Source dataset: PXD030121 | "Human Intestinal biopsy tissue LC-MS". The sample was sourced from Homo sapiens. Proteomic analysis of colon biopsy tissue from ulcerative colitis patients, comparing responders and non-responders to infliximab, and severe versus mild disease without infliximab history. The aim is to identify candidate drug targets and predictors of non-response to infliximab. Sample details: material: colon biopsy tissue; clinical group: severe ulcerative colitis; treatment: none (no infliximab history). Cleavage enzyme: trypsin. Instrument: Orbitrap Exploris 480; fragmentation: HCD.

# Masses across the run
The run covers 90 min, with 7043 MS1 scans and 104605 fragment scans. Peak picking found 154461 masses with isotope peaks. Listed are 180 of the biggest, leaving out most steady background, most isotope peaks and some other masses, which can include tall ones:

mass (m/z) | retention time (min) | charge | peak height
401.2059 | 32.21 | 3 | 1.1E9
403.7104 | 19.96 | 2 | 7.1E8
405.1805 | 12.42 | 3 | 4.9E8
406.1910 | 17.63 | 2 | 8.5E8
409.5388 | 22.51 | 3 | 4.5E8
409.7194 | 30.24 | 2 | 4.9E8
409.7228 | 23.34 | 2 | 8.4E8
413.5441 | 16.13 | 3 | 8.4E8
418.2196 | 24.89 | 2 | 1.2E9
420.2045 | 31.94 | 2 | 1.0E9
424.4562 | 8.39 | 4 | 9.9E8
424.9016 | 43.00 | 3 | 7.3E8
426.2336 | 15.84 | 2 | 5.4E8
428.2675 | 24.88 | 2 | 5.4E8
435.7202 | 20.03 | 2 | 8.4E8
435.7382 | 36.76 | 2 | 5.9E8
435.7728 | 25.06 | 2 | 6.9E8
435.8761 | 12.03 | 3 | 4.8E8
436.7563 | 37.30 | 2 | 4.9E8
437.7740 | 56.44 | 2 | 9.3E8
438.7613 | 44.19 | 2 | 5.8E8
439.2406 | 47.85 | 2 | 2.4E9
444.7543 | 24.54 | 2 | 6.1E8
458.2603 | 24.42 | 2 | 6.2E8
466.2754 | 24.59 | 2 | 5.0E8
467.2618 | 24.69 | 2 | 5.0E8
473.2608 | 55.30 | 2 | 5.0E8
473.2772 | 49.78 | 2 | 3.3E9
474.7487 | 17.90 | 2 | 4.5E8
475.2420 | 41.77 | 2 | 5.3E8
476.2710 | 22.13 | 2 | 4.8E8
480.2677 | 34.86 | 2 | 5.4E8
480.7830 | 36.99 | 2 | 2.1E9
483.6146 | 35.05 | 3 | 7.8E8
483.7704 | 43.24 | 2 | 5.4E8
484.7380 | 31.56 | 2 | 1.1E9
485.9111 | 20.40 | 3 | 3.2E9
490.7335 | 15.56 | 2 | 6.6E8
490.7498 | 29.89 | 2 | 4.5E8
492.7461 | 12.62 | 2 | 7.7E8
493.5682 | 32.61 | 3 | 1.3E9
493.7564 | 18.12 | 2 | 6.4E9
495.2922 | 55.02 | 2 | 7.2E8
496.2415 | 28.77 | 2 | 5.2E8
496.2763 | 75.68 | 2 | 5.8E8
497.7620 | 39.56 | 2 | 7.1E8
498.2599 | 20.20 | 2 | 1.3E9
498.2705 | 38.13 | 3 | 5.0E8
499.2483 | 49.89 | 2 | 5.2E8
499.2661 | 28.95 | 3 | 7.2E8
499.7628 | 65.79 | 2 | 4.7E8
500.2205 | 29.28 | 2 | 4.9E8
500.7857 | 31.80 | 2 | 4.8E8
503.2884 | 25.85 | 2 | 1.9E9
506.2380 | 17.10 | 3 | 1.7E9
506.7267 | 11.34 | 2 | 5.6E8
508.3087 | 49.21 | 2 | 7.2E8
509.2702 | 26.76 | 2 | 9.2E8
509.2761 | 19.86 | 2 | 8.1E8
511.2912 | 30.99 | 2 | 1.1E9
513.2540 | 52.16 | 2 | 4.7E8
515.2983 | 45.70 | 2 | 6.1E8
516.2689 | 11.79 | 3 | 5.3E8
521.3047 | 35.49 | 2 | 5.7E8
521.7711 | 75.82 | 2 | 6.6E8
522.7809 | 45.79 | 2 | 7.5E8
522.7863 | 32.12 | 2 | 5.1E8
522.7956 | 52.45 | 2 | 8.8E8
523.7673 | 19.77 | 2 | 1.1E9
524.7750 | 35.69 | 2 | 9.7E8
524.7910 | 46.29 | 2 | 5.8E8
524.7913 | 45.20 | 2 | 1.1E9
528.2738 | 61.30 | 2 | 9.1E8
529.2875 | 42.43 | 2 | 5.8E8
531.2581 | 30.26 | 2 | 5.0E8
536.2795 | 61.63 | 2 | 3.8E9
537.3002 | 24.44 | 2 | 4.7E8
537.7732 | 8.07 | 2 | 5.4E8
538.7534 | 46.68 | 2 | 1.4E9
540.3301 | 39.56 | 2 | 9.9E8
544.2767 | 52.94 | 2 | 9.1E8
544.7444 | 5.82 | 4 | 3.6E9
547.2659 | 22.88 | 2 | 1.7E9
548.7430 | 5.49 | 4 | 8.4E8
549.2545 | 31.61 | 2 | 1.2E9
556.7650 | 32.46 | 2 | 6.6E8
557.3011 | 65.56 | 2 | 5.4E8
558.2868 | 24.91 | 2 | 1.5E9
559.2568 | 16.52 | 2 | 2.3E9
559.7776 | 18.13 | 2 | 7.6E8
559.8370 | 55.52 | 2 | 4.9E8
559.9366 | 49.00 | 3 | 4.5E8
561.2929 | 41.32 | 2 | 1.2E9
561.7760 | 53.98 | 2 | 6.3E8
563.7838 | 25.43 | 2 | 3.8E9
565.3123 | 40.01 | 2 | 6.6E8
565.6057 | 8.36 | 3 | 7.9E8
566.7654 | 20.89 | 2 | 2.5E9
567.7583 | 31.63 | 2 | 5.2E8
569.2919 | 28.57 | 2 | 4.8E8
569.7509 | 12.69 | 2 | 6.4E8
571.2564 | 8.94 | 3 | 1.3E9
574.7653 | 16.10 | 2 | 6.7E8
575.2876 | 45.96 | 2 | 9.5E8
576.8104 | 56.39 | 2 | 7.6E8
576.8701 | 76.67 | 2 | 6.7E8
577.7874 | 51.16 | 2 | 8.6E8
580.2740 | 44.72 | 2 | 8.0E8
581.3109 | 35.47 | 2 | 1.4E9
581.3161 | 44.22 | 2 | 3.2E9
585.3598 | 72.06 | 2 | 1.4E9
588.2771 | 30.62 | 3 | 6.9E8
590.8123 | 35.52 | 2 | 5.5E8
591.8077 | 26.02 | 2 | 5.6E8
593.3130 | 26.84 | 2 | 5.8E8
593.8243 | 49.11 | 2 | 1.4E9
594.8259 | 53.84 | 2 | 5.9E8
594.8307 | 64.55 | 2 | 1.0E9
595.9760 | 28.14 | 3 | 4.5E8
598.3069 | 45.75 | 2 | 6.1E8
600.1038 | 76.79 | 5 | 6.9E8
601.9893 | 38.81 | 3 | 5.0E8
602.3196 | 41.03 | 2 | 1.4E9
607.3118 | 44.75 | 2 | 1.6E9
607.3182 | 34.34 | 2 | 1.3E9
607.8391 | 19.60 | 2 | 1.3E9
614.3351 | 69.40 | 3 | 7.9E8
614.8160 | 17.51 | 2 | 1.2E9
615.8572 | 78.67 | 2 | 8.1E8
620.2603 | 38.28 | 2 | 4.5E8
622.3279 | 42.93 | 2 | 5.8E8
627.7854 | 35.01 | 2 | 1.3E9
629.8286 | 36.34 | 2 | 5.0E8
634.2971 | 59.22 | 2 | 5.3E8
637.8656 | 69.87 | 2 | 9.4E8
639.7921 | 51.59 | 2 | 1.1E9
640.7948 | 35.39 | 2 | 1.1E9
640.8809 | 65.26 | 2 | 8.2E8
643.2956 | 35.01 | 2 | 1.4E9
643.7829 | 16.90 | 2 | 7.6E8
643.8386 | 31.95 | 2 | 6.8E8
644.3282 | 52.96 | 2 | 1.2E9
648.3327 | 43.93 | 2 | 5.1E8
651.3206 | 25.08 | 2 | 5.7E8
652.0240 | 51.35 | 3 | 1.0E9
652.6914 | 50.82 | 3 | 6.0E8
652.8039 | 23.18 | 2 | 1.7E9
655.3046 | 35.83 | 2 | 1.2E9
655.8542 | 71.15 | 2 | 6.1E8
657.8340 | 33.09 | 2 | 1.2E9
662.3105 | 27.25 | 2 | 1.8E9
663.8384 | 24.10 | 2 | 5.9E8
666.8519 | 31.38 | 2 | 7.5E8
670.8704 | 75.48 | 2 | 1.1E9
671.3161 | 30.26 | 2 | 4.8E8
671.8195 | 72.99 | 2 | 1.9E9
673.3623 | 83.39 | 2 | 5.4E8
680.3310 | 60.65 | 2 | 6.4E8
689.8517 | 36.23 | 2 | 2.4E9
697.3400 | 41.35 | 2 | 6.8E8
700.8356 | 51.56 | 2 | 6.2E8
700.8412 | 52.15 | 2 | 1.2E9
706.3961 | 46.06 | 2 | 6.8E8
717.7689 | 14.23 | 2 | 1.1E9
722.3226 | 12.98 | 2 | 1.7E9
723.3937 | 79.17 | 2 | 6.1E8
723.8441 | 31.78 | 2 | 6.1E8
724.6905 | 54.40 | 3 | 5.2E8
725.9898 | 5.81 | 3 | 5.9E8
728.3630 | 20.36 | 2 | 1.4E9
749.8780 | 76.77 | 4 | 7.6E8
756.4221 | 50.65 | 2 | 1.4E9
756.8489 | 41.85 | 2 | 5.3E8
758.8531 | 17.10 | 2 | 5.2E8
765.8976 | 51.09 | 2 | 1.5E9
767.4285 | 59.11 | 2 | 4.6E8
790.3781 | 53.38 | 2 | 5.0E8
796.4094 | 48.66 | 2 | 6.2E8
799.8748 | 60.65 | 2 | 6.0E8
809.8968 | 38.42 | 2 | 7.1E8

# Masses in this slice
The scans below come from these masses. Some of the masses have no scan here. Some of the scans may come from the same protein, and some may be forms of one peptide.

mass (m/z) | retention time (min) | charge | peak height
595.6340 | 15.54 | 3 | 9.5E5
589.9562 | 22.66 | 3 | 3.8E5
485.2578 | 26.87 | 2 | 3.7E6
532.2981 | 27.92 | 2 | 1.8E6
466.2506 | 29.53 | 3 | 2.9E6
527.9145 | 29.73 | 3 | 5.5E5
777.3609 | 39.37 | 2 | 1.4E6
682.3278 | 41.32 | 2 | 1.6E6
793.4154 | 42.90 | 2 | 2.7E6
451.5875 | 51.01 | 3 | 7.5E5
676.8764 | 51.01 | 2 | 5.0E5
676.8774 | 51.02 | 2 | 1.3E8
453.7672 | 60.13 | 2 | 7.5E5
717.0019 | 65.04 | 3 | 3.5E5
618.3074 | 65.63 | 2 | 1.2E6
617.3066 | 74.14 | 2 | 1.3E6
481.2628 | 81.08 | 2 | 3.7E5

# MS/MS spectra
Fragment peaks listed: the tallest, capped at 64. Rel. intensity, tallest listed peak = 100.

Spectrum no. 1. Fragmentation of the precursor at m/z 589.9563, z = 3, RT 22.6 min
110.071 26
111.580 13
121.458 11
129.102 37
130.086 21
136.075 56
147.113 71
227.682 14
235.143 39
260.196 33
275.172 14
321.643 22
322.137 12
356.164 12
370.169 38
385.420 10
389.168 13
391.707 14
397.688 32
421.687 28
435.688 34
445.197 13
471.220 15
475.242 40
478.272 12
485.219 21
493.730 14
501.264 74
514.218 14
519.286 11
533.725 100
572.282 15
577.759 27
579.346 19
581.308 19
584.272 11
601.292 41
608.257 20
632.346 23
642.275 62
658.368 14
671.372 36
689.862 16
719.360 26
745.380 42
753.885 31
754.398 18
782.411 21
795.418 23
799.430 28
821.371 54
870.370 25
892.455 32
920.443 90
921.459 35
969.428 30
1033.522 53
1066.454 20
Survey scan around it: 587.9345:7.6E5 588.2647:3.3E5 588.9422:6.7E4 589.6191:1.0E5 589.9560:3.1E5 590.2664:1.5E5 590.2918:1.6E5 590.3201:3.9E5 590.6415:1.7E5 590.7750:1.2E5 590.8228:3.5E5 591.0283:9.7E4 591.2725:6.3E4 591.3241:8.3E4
Assigned peaks: 147.11 (y(1) +K) | 275.17 (y(3) +AG) | 501.26 (y(5) +PE) | 671.37 (y(7) +GI) | 799.43 (y(8) +Q) | 514.22 (b(4)) | 642.28 (b(5) +Q) | 321.64 (b(5)(2+)) | 370.17 (b(6)(2+) +P) | 870.37 (b(7) +M) | 435.69 (b(7)(2+)) | 969.43 (b(8) +V) | 485.22 (b(8)(2+)) | 577.76 (b(10)(2+) +QG) | 129.10 (y(1)-18) | 130.09 (y(1)-17) | 782.41 (y(8)-17) | 391.71 (y(8)-17(2+)) | 110.07 (immonium H)
Leading candidate: (-17.03)-QQHHQPMVQGIPEAGK, probability 99%

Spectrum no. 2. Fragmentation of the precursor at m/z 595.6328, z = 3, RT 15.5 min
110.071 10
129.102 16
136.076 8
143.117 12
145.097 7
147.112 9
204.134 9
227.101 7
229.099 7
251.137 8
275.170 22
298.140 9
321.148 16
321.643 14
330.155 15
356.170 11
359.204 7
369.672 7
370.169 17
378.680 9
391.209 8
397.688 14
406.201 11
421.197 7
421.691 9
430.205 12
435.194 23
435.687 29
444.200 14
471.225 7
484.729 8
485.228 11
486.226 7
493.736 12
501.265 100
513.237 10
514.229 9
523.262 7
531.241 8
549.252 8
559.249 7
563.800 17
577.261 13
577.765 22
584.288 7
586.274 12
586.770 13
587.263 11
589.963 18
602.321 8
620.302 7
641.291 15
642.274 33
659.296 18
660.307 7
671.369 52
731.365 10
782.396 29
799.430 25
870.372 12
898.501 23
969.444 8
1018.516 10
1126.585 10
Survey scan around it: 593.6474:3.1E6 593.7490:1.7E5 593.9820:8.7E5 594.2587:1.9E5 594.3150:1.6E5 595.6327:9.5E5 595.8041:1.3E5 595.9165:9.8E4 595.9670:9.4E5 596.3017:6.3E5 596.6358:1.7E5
Against scan 1, this peptide measures about 17.03 Da heavier. The peaks in common include that scan's y(1), y(3), y(5), y(7) and y(8). Moved by the same mass, divided by the ion's charge: that scan's b(4) to 531.24, b(5) to 659.30, b(5)(2+) to 330.16, b(6)(2+) to 378.68, b(7)(2+) to 444.20.
Assigned peaks: 147.11 (y(1) +K) | 204.13 (y(2) +G) | 275.17 (y(3) +A) | 501.27 (y(5) +PE) | 251.14 (y(5)(2+)) | 671.37 (y(7) +GI) | 799.43 (y(8) +Q) | 898.50 (y(9) +V) | 1126.59 (y(11) +PM) | 563.80 (y(11)(2+)) | 531.24 (b(4)) | 659.30 (b(5) +Q) | 330.16 (b(5)(2+)) | 378.68 (b(6)(2+) +P) | 444.20 (b(7)(2+) +M) | 493.74 (b(8)(2+) +V) | 586.27 (b(10)(2+) +QG) | 129.10 (y(1)-18) | 782.40 (y(8)-17) | 391.21 (y(8)-18(2+)) | 513.24 (b(4)-18) | 641.29 (b(5)-18) | 642.27 (b(5)-17) | 321.15 (b(5)-18(2+)) | 321.64 (b(5)-17(2+)) | 369.67 (b(6)-18(2+)) | 370.17 (b(6)-17(2+)) | 870.37 (b(7)-17) | 435.19 (b(7)-18(2+)) | 435.69 (b(7)-17(2+)) | 969.44 (b(8)-17) | 484.73 (b(8)-18(2+)) | 485.23 (b(8)-17(2+)) | 549.25 (b(9)-17(2+)) | 577.26 (b(10)-18(2+)) | 577.77 (b(10)-17(2+)) | 589.96 (p-17(3+)) | 227.10 (int(PE)) | 229.10 (int(PM)) | 298.14 (int(PEA)) | 110.07 (immonium H)
Leading candidate: QQHHQPMVQGIPEAGK, probability 99%

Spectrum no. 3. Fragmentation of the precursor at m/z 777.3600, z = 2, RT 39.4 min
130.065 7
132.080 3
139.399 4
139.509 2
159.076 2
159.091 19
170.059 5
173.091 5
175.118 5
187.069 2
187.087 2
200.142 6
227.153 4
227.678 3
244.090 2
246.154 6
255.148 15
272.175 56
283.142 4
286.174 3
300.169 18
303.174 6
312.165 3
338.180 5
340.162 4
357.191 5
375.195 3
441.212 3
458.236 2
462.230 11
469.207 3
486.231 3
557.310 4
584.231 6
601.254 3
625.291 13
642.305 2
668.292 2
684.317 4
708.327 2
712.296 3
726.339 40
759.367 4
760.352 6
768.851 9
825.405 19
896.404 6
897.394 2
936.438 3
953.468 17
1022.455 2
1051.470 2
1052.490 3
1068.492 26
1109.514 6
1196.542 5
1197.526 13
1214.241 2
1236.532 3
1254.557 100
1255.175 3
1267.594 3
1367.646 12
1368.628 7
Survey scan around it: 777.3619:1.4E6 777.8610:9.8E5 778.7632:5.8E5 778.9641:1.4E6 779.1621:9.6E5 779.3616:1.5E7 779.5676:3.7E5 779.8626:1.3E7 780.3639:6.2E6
Assigned peaks: 175.12 (y(1) +R) | 246.15 (y(2) +A) | 375.20 (y(3) +E) | 462.23 (y(4) +S) | 625.29 (y(5) +Y) | 726.34 (y(6) +T) | 825.41 (y(7) +V) | 953.47 (y(8) +Q) | 1068.49 (y(9) +D) | 1197.53 (y(10) +E) | 1254.56 (y(11) +G) | 1367.65 (y(12) +L) | 684.32 (y(12)(2+)) | 300.17 (b(2) +WL) | 357.19 (b(3) +G) | 486.23 (b(4) +E) | 601.25 (b(5) +D) | 708.33 (y(6)-18) | 936.44 (y(8)-17) | 1051.47 (y(9)-17) | 1236.53 (y(11)-18) | 712.30 (b(6)-17) | 272.18 (a(2)) | 458.24 (a(4)) | 768.85 (p-17(2+)) | 159.08 (int(GE-28)) | 187.07 (int(GE)) | 244.09 (int(DQ)) | 159.09 (immonium W)
Leading candidate: WLGEDQVTYSEAR, probability 99%

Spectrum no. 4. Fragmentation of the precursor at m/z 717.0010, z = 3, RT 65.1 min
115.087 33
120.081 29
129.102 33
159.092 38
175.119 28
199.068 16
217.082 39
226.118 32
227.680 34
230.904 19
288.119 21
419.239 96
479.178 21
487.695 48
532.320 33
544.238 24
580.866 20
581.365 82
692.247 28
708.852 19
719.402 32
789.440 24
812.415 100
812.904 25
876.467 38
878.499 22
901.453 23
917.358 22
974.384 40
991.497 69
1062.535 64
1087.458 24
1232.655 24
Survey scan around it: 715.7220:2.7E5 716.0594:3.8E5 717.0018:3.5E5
Assigned peaks: 175.12 (y(1) +R) | 419.24 (y(3) +PF) | 532.32 (y(4) +I) | 789.44 (y(6) +AW) | 876.47 (y(7) +S) | 991.50 (y(8) +D) | 1062.54 (y(9) +A) | 1232.66 (y(11) +GL) | 692.25 (b(6)) | 917.36 (b(8) +PQ) | 974.38 (b(9) +G) | 487.70 (b(9)(2+)) | 1087.46 (b(10) +L) | 544.24 (b(10)(2+)) | 479.18 (b(9)-17(2+)) | 226.12 (int(PQ)) | 120.08 (immonium F) | 159.09 (immonium W)
Leading candidate: SYHGSC(+57.02)PQGLADSAWIPFR, probability 99%

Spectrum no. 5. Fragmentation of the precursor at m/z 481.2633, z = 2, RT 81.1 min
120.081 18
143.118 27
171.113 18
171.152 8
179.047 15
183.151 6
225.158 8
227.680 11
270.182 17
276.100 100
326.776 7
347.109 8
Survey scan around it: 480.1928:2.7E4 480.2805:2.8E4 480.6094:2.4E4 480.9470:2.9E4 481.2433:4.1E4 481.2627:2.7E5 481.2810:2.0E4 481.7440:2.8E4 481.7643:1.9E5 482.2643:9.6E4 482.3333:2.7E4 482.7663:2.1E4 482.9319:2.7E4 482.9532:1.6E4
Assigned peaks: 179.05 (y(1) +C(+57.02)) | 276.10 (y(2) +P) | 171.11 (b(2) +GL) | 270.18 (b(3) +V) | 143.12 (a(2)) | 120.08 (immonium F)
Leading candidate: GLVVLGFPC(+57.02), probability 99%

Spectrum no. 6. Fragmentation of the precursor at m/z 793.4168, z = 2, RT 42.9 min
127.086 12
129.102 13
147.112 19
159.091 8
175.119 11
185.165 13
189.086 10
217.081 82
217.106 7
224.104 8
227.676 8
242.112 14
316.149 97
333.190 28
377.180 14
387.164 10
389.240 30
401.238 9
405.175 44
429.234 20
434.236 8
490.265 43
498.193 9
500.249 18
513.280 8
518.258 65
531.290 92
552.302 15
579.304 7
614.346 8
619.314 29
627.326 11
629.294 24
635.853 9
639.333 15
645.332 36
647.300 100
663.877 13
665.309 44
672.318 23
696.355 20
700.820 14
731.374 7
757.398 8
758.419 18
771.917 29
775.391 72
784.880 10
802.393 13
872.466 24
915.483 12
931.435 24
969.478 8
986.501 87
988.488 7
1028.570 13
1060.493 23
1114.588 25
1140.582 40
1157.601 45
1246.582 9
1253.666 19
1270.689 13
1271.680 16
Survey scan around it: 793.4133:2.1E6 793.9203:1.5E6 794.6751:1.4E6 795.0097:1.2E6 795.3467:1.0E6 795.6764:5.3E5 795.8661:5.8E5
Assigned peaks: 147.11 (y(1) +K) | 333.19 (y(2) +W) | 434.24 (y(3) +T) | 531.29 (y(4) +P) | 645.33 (y(5) +N) | 758.42 (y(6) +L) | 872.47 (y(7) +N) | 986.50 (y(8) +N) | 1157.60 (y(9) +K(+43.01)) | 579.30 (y(9)(2+)) | 1270.69 (y(10) +I) | 635.85 (y(10)(2+)) | 217.08 (b(2) +SE) | 316.15 (b(3) +V) | 429.23 (b(4) +I) | 627.33 (b(11)(2+)) | 129.10 (y(1)-18) | 513.28 (y(4)-18) | 969.48 (y(8)-17) | 1140.58 (y(9)-17) | 189.09 (a(2)) | 401.24 (a(4)) | 159.09 (immonium W)
Leading candidate: SEVIK(+43.01)NNLNPTWK, probability 90%

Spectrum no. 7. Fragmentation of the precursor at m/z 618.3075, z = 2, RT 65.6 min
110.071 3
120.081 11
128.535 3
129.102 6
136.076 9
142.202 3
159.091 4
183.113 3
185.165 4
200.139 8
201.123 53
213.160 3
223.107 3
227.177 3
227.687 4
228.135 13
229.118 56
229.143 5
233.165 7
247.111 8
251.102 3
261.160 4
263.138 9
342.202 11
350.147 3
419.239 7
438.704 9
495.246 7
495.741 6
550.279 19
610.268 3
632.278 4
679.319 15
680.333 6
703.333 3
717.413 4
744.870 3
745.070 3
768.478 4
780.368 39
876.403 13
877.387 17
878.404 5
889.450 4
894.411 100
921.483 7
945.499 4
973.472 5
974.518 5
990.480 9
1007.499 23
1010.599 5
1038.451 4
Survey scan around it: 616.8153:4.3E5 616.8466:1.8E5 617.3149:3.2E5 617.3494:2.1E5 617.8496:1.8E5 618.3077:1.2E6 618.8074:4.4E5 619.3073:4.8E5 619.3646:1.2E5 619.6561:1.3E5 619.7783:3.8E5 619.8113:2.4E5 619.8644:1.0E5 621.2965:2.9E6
Assigned peaks: 263.14 (y(2) +PF) | 419.24 (y(3) +R) | 550.28 (y(4) +M) | 679.32 (y(5) +E) | 780.37 (y(6) +T) | 894.41 (y(7) +N) | 1007.50 (y(8) +I) | 229.12 (b(2) +DL) | 342.20 (b(3) +I) | 973.47 (b(8)) | 876.40 (y(7)-18) | 877.39 (y(7)-17) | 438.70 (y(7)-18(2+)) | 495.25 (y(8)-18(2+)) | 495.74 (y(8)-17(2+)) | 201.12 (a(2)) | 200.14 (int(IN-28)) | 228.14 (int(IN)) | 120.08 (immonium F)
Leading candidate: DLINTEMRPF, probability 99%

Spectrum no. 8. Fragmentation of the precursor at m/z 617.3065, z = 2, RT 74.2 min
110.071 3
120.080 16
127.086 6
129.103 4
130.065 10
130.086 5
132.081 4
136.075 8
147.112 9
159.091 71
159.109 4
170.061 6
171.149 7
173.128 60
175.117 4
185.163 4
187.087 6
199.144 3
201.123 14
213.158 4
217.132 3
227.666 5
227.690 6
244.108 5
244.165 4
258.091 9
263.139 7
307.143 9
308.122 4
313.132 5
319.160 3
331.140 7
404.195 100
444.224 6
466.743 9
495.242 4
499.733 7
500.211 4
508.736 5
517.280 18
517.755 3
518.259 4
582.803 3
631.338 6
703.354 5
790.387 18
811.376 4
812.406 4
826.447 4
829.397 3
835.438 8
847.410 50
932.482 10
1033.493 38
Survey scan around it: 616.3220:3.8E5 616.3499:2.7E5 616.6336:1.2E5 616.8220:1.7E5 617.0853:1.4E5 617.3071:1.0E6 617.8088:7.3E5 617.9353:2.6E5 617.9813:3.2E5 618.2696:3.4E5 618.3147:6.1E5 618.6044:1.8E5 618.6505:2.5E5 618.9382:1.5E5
Assigned peaks: 147.11 (y(1) +K) | 307.14 (y(2) +C(+57.02)) | 404.20 (y(3) +P) | 517.28 (y(4) +L) | 703.35 (y(5) +W) | 790.39 (y(6) +S) | 847.41 (y(7) +G) | 1033.49 (y(8) +W) | 201.12 (b(2) +SL) | 444.22 (b(4) +WG) | 129.10 (y(1)-18) | 130.09 (y(1)-17) | 829.40 (y(7)-18) | 508.74 (y(8)-17(2+)) | 812.41 (b(7)-18) | 173.13 (a(2)) | 244.11 (int(WG)) | 258.09 (int(PC(+57.02))) | 331.14 (int(WGS)) | 159.09 (immonium W)
Leading candidate: SLWGSWLPC(+57.02)K, probability 99%

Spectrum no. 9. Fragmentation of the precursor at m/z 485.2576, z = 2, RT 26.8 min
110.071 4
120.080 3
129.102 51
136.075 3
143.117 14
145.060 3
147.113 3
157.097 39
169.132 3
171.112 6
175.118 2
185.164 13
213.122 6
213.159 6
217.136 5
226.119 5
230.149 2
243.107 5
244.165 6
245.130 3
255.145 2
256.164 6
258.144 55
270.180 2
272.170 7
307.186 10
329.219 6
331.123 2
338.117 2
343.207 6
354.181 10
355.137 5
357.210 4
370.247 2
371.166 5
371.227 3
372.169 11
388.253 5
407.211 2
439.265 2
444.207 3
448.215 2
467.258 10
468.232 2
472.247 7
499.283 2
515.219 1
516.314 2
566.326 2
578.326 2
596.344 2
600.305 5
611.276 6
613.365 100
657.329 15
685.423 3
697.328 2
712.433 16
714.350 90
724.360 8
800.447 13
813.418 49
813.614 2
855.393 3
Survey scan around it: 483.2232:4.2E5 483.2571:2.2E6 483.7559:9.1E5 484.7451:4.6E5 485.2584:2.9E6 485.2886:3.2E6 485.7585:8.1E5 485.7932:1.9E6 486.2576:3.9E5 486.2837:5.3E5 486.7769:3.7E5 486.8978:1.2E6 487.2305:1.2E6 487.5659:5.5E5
Assigned peaks: no ion series assigned
Leading candidate: unassigned

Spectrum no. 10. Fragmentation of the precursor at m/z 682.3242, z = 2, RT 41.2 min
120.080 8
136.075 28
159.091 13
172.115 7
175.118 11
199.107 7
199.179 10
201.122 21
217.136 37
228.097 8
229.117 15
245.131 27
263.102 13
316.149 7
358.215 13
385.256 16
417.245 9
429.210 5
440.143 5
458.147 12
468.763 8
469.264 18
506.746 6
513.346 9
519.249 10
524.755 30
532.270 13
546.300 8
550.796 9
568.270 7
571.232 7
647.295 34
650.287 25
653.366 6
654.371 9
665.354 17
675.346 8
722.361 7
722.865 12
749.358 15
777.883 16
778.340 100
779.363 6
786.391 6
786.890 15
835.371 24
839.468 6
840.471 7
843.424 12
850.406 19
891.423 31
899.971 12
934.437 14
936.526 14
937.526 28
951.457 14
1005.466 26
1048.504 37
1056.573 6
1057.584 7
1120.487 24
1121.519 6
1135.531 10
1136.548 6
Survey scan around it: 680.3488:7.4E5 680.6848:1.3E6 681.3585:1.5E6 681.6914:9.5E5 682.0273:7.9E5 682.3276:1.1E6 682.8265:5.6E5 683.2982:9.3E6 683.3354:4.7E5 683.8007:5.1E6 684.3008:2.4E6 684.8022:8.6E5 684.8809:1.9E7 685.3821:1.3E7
Assigned peaks: 175.12 (y(1) +R) | 519.25 (y(5)) | 650.29 (y(6) +M) | 749.36 (y(7) +V) | 850.41 (y(8) +T) | 951.46 (y(9) +T) | 1048.50 (y(10) +P) | 524.76 (y(10)(2+)) | 1135.53 (y(11) +S) | 568.27 (y(11)(2+)) | 229.12 (b(2) +DL) | 316.15 (b(3) +S) | 201.12 (a(2))
Leading candidate: DLSPTTVMSEGAR, probability 99%

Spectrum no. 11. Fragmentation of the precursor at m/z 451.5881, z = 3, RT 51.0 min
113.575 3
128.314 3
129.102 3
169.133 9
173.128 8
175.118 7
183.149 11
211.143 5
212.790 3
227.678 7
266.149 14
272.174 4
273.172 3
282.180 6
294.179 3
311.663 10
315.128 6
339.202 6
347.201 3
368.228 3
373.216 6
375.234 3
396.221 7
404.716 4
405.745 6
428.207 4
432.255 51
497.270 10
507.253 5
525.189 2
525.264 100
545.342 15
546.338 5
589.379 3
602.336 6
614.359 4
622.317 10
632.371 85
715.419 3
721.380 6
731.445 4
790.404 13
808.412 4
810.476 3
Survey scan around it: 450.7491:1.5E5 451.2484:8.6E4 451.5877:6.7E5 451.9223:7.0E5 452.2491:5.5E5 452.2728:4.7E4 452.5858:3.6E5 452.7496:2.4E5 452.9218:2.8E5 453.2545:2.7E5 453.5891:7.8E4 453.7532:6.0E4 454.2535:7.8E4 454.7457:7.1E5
Assigned peaks: 175.12 (y(1) +R) | 375.23 (y(3) +SL) | 432.26 (y(4) +G) | 545.34 (y(5) +L) | 273.17 (y(5)(2+)) | 632.37 (y(6) +S) | 731.45 (y(7) +V) | 211.14 (b(2) +PL) | 282.18 (b(3) +A) | 339.20 (b(4) +G) | 396.22 (b(5) +G) | 525.26 (b(6) +E) | 622.32 (b(7) +P) | 721.38 (b(8) +V) | 808.41 (b(9) +S) | 614.36 (y(6)-18) | 810.48 (y(8)-18) | 405.75 (y(8)-18(2+)) | 507.25 (b(6)-18) | 790.40 (b(9)-18) | 183.15 (a(2)) | 368.23 (a(5)) | 497.27 (a(6)) | 315.13 (int(AGGE))
Leading candidate: PLAGGEPVSLGSLR, probability 99%

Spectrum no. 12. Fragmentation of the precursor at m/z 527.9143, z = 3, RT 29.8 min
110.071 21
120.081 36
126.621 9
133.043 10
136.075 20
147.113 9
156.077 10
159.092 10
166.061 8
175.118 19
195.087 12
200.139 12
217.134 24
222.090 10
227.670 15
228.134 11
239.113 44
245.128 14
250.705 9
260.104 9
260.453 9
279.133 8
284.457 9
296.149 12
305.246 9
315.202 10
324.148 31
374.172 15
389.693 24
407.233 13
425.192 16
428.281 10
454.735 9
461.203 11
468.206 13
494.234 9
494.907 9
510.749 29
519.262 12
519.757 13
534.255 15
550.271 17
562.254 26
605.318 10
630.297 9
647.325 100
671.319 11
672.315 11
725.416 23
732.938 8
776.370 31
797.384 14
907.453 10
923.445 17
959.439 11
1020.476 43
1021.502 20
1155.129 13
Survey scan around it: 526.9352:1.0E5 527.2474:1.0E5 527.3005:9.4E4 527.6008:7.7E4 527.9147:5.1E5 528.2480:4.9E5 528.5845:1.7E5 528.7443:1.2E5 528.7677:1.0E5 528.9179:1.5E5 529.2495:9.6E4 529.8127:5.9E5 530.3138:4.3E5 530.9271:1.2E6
Assigned peaks: 175.12 (y(1) +R) | 550.27 (y(4) +NNF) | 647.33 (y(5) +P) | 776.37 (y(6) +E) | 923.45 (y(7) +F) | 1020.48 (y(8) +P) | 510.75 (y(8)(2+)) | 672.32 (y(10)(2+) +WH) | 494.23 (y(11)(3+) +H) | 239.11 (b(2) +TH) | 425.19 (b(3) +W) | 562.25 (b(4) +H) | 468.21 (b(7)(2+) +PFE) | 630.30 (y(5)-17) | 534.26 (a(4)) | 217.13 (int(PF-28)) | 245.13 (int(PF)) | 374.17 (int(PFE)) | 461.20 (int(HWH)) | 110.07 (immonium H) | 120.08 (immonium F) | 159.09 (immonium W)
Leading candidate: THWHPFEPNNFR, probability 99%

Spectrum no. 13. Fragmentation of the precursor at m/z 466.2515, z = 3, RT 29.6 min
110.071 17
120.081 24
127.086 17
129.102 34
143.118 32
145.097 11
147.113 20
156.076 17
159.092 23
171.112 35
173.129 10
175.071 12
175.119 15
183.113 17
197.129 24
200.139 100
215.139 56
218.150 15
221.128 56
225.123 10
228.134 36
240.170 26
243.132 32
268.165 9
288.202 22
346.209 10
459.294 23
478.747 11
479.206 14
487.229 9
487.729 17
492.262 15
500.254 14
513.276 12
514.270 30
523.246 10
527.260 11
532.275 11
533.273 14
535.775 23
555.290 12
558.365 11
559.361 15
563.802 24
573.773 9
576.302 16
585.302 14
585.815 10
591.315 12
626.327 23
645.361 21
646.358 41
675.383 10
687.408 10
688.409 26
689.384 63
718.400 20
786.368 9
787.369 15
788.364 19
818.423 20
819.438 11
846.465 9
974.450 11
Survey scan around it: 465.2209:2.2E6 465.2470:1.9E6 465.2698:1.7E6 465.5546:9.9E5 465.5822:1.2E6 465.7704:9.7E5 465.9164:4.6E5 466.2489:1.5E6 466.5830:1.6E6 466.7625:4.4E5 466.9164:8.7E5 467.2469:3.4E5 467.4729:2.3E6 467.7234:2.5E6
Assigned peaks: 147.11 (y(1) +K) | 555.29 (y(5)) | 626.33 (y(6) +A) | 500.25 (y(9)(2+) +AMK(+43.01)) | 535.78 (y(10)(2+) +A) | 585.30 (y(11)(2+) +V) | 228.13 (b(2) +NI) | 129.10 (y(1)-18) | 527.26 (y(10)-17(2+)) | 576.30 (y(11)-18(2+)) | 200.14 (a(2)) | 110.07 (immonium H)
Leading candidate: NIVAAMK(+43.01)AHGVDK, probability 85%

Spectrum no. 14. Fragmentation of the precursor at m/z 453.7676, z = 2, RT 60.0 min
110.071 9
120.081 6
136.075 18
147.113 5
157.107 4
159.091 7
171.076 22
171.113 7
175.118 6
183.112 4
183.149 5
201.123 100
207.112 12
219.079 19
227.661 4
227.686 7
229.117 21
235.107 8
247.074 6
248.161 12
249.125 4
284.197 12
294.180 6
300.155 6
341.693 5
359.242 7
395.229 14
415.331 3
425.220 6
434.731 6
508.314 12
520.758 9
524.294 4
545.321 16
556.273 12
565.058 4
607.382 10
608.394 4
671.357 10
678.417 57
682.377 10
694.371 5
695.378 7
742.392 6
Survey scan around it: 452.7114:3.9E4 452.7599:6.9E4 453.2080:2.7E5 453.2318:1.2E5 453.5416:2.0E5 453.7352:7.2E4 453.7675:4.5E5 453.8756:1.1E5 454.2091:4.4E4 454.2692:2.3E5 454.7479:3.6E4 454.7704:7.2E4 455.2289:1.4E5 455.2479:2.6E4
Assigned peaks: 147.11 (y(1) +K) | 248.16 (y(2) +T) | 395.23 (y(3) +F) | 508.31 (y(4) +L) | 607.38 (y(5) +V) | 678.42 (y(6) +A) | 229.12 (b(2) +DI) | 300.16 (b(3) +A) | 201.12 (a(2)) | 171.11 (int(AV)) | 249.13 (int(FT)) | 284.20 (int(IAV)) | 120.08 (immonium F)
Leading candidate: DIAVLFTK, probability 99%

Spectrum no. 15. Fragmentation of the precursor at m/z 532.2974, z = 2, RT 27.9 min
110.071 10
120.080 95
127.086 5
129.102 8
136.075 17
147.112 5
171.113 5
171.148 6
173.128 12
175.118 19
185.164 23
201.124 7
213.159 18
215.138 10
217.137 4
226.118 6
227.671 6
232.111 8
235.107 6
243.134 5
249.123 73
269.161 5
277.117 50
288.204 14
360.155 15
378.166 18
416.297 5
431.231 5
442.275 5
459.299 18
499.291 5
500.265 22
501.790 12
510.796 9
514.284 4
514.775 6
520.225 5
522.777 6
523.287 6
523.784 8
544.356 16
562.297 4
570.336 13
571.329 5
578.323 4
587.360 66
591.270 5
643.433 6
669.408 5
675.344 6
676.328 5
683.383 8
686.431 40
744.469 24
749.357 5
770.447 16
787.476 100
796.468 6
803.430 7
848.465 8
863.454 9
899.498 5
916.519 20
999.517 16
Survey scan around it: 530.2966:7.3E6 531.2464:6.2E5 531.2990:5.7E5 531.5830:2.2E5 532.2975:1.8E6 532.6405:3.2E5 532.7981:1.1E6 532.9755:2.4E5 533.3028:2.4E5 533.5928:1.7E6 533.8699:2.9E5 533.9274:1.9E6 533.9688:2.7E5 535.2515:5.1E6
Assigned peaks: 175.12 (y(1) +R) | 288.20 (y(2) +L) | 459.30 (y(3) +K(+43.01)) | 587.36 (y(4) +Q) | 686.43 (y(5) +V) | 787.48 (y(6) +T) | 916.52 (y(7) +E) | 277.12 (b(2) +FE) | 378.17 (b(3) +T) | 442.28 (y(3)-17) | 570.34 (y(4)-17) | 669.41 (y(5)-17) | 770.45 (y(6)-17) | 899.50 (y(7)-17) | 360.16 (b(3)-18) | 249.12 (a(2)) | 523.29 (p-18(2+)) | 523.78 (p-17(2+)) | 173.13 (int(TV-28)) | 201.12 (int(TV)) | 120.08 (immonium F)
Leading candidate: FETVQK(+43.01)LR, probability 90%

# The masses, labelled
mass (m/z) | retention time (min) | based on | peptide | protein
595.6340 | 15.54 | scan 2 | QQHHQPMVQGIPEAGK | UNC13D
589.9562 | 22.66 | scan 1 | (-17.03)-QQHHQPMVQGIPEAGK | UNC13D
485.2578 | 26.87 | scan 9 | no label | -
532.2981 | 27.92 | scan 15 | FETVQK(+43.01)LR | CPNE1
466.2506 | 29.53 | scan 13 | NIVAAMK(+43.01)AHGVDK | BLVRB
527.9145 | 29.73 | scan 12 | THWHPFEPNNFR | MRC2
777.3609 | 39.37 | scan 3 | WLGEDQVTYSEAR | MRC2
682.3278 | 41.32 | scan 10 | DLSPTTVMSEGAR | BLVRB
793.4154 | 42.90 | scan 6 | SEVIK(+43.01)NNLNPTWK | CPNE1
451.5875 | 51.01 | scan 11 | PLAGGEPVSLGSLR | GPX1
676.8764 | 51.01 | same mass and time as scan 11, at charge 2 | PLAGGEPVSLGSLR | GPX1
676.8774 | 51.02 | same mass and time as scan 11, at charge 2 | PLAGGEPVSLGSLR | GPX1
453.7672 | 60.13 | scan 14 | DIAVLFTK | SLFN5
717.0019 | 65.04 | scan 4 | SYHGSC(+57.02)PQGLADSAWIPFR | MRC2
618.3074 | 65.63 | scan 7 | DLINTEMRPF | SLFN5
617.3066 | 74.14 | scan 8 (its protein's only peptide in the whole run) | SLWGSWLPC(+57.02)K | PLAUR (rests on one peptide)
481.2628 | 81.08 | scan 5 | GLVVLGFPC(+57.02) | GPX1 (or a close relative)

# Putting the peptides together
- Scans 3, 4 and 12: 3 peptides of C-type mannose receptor 2 (MRC2, Q9UBG0). These scans cover residues 464-475, 534-546 and 1256-1274 of its 1479 residues.
- Scans 5 and 11: 2 peptides of Glutathione peroxidase 1 (GPX1, P07203). These scans cover residues 23-36 and 70-78 of its 203 residues. 1 of the peptides could also come from a close relative.
- Scans 6 and 15: 2 peptides of Copine-1 (CPNE1, Q99829). These scans cover residues 68-75 and 178-190 of its 537 residues.
- Scans 7 and 14: 2 peptides of Schlafen family member 5 (SLFN5, Q08AF3). These scans cover residues 405-414 and 789-796 of its 891 residues.
- Scans 10 and 13: 2 peptides of Flavin reductase (NADPH) (BLVRB, P30043). These scans cover residues 80-105 of its 206 residues.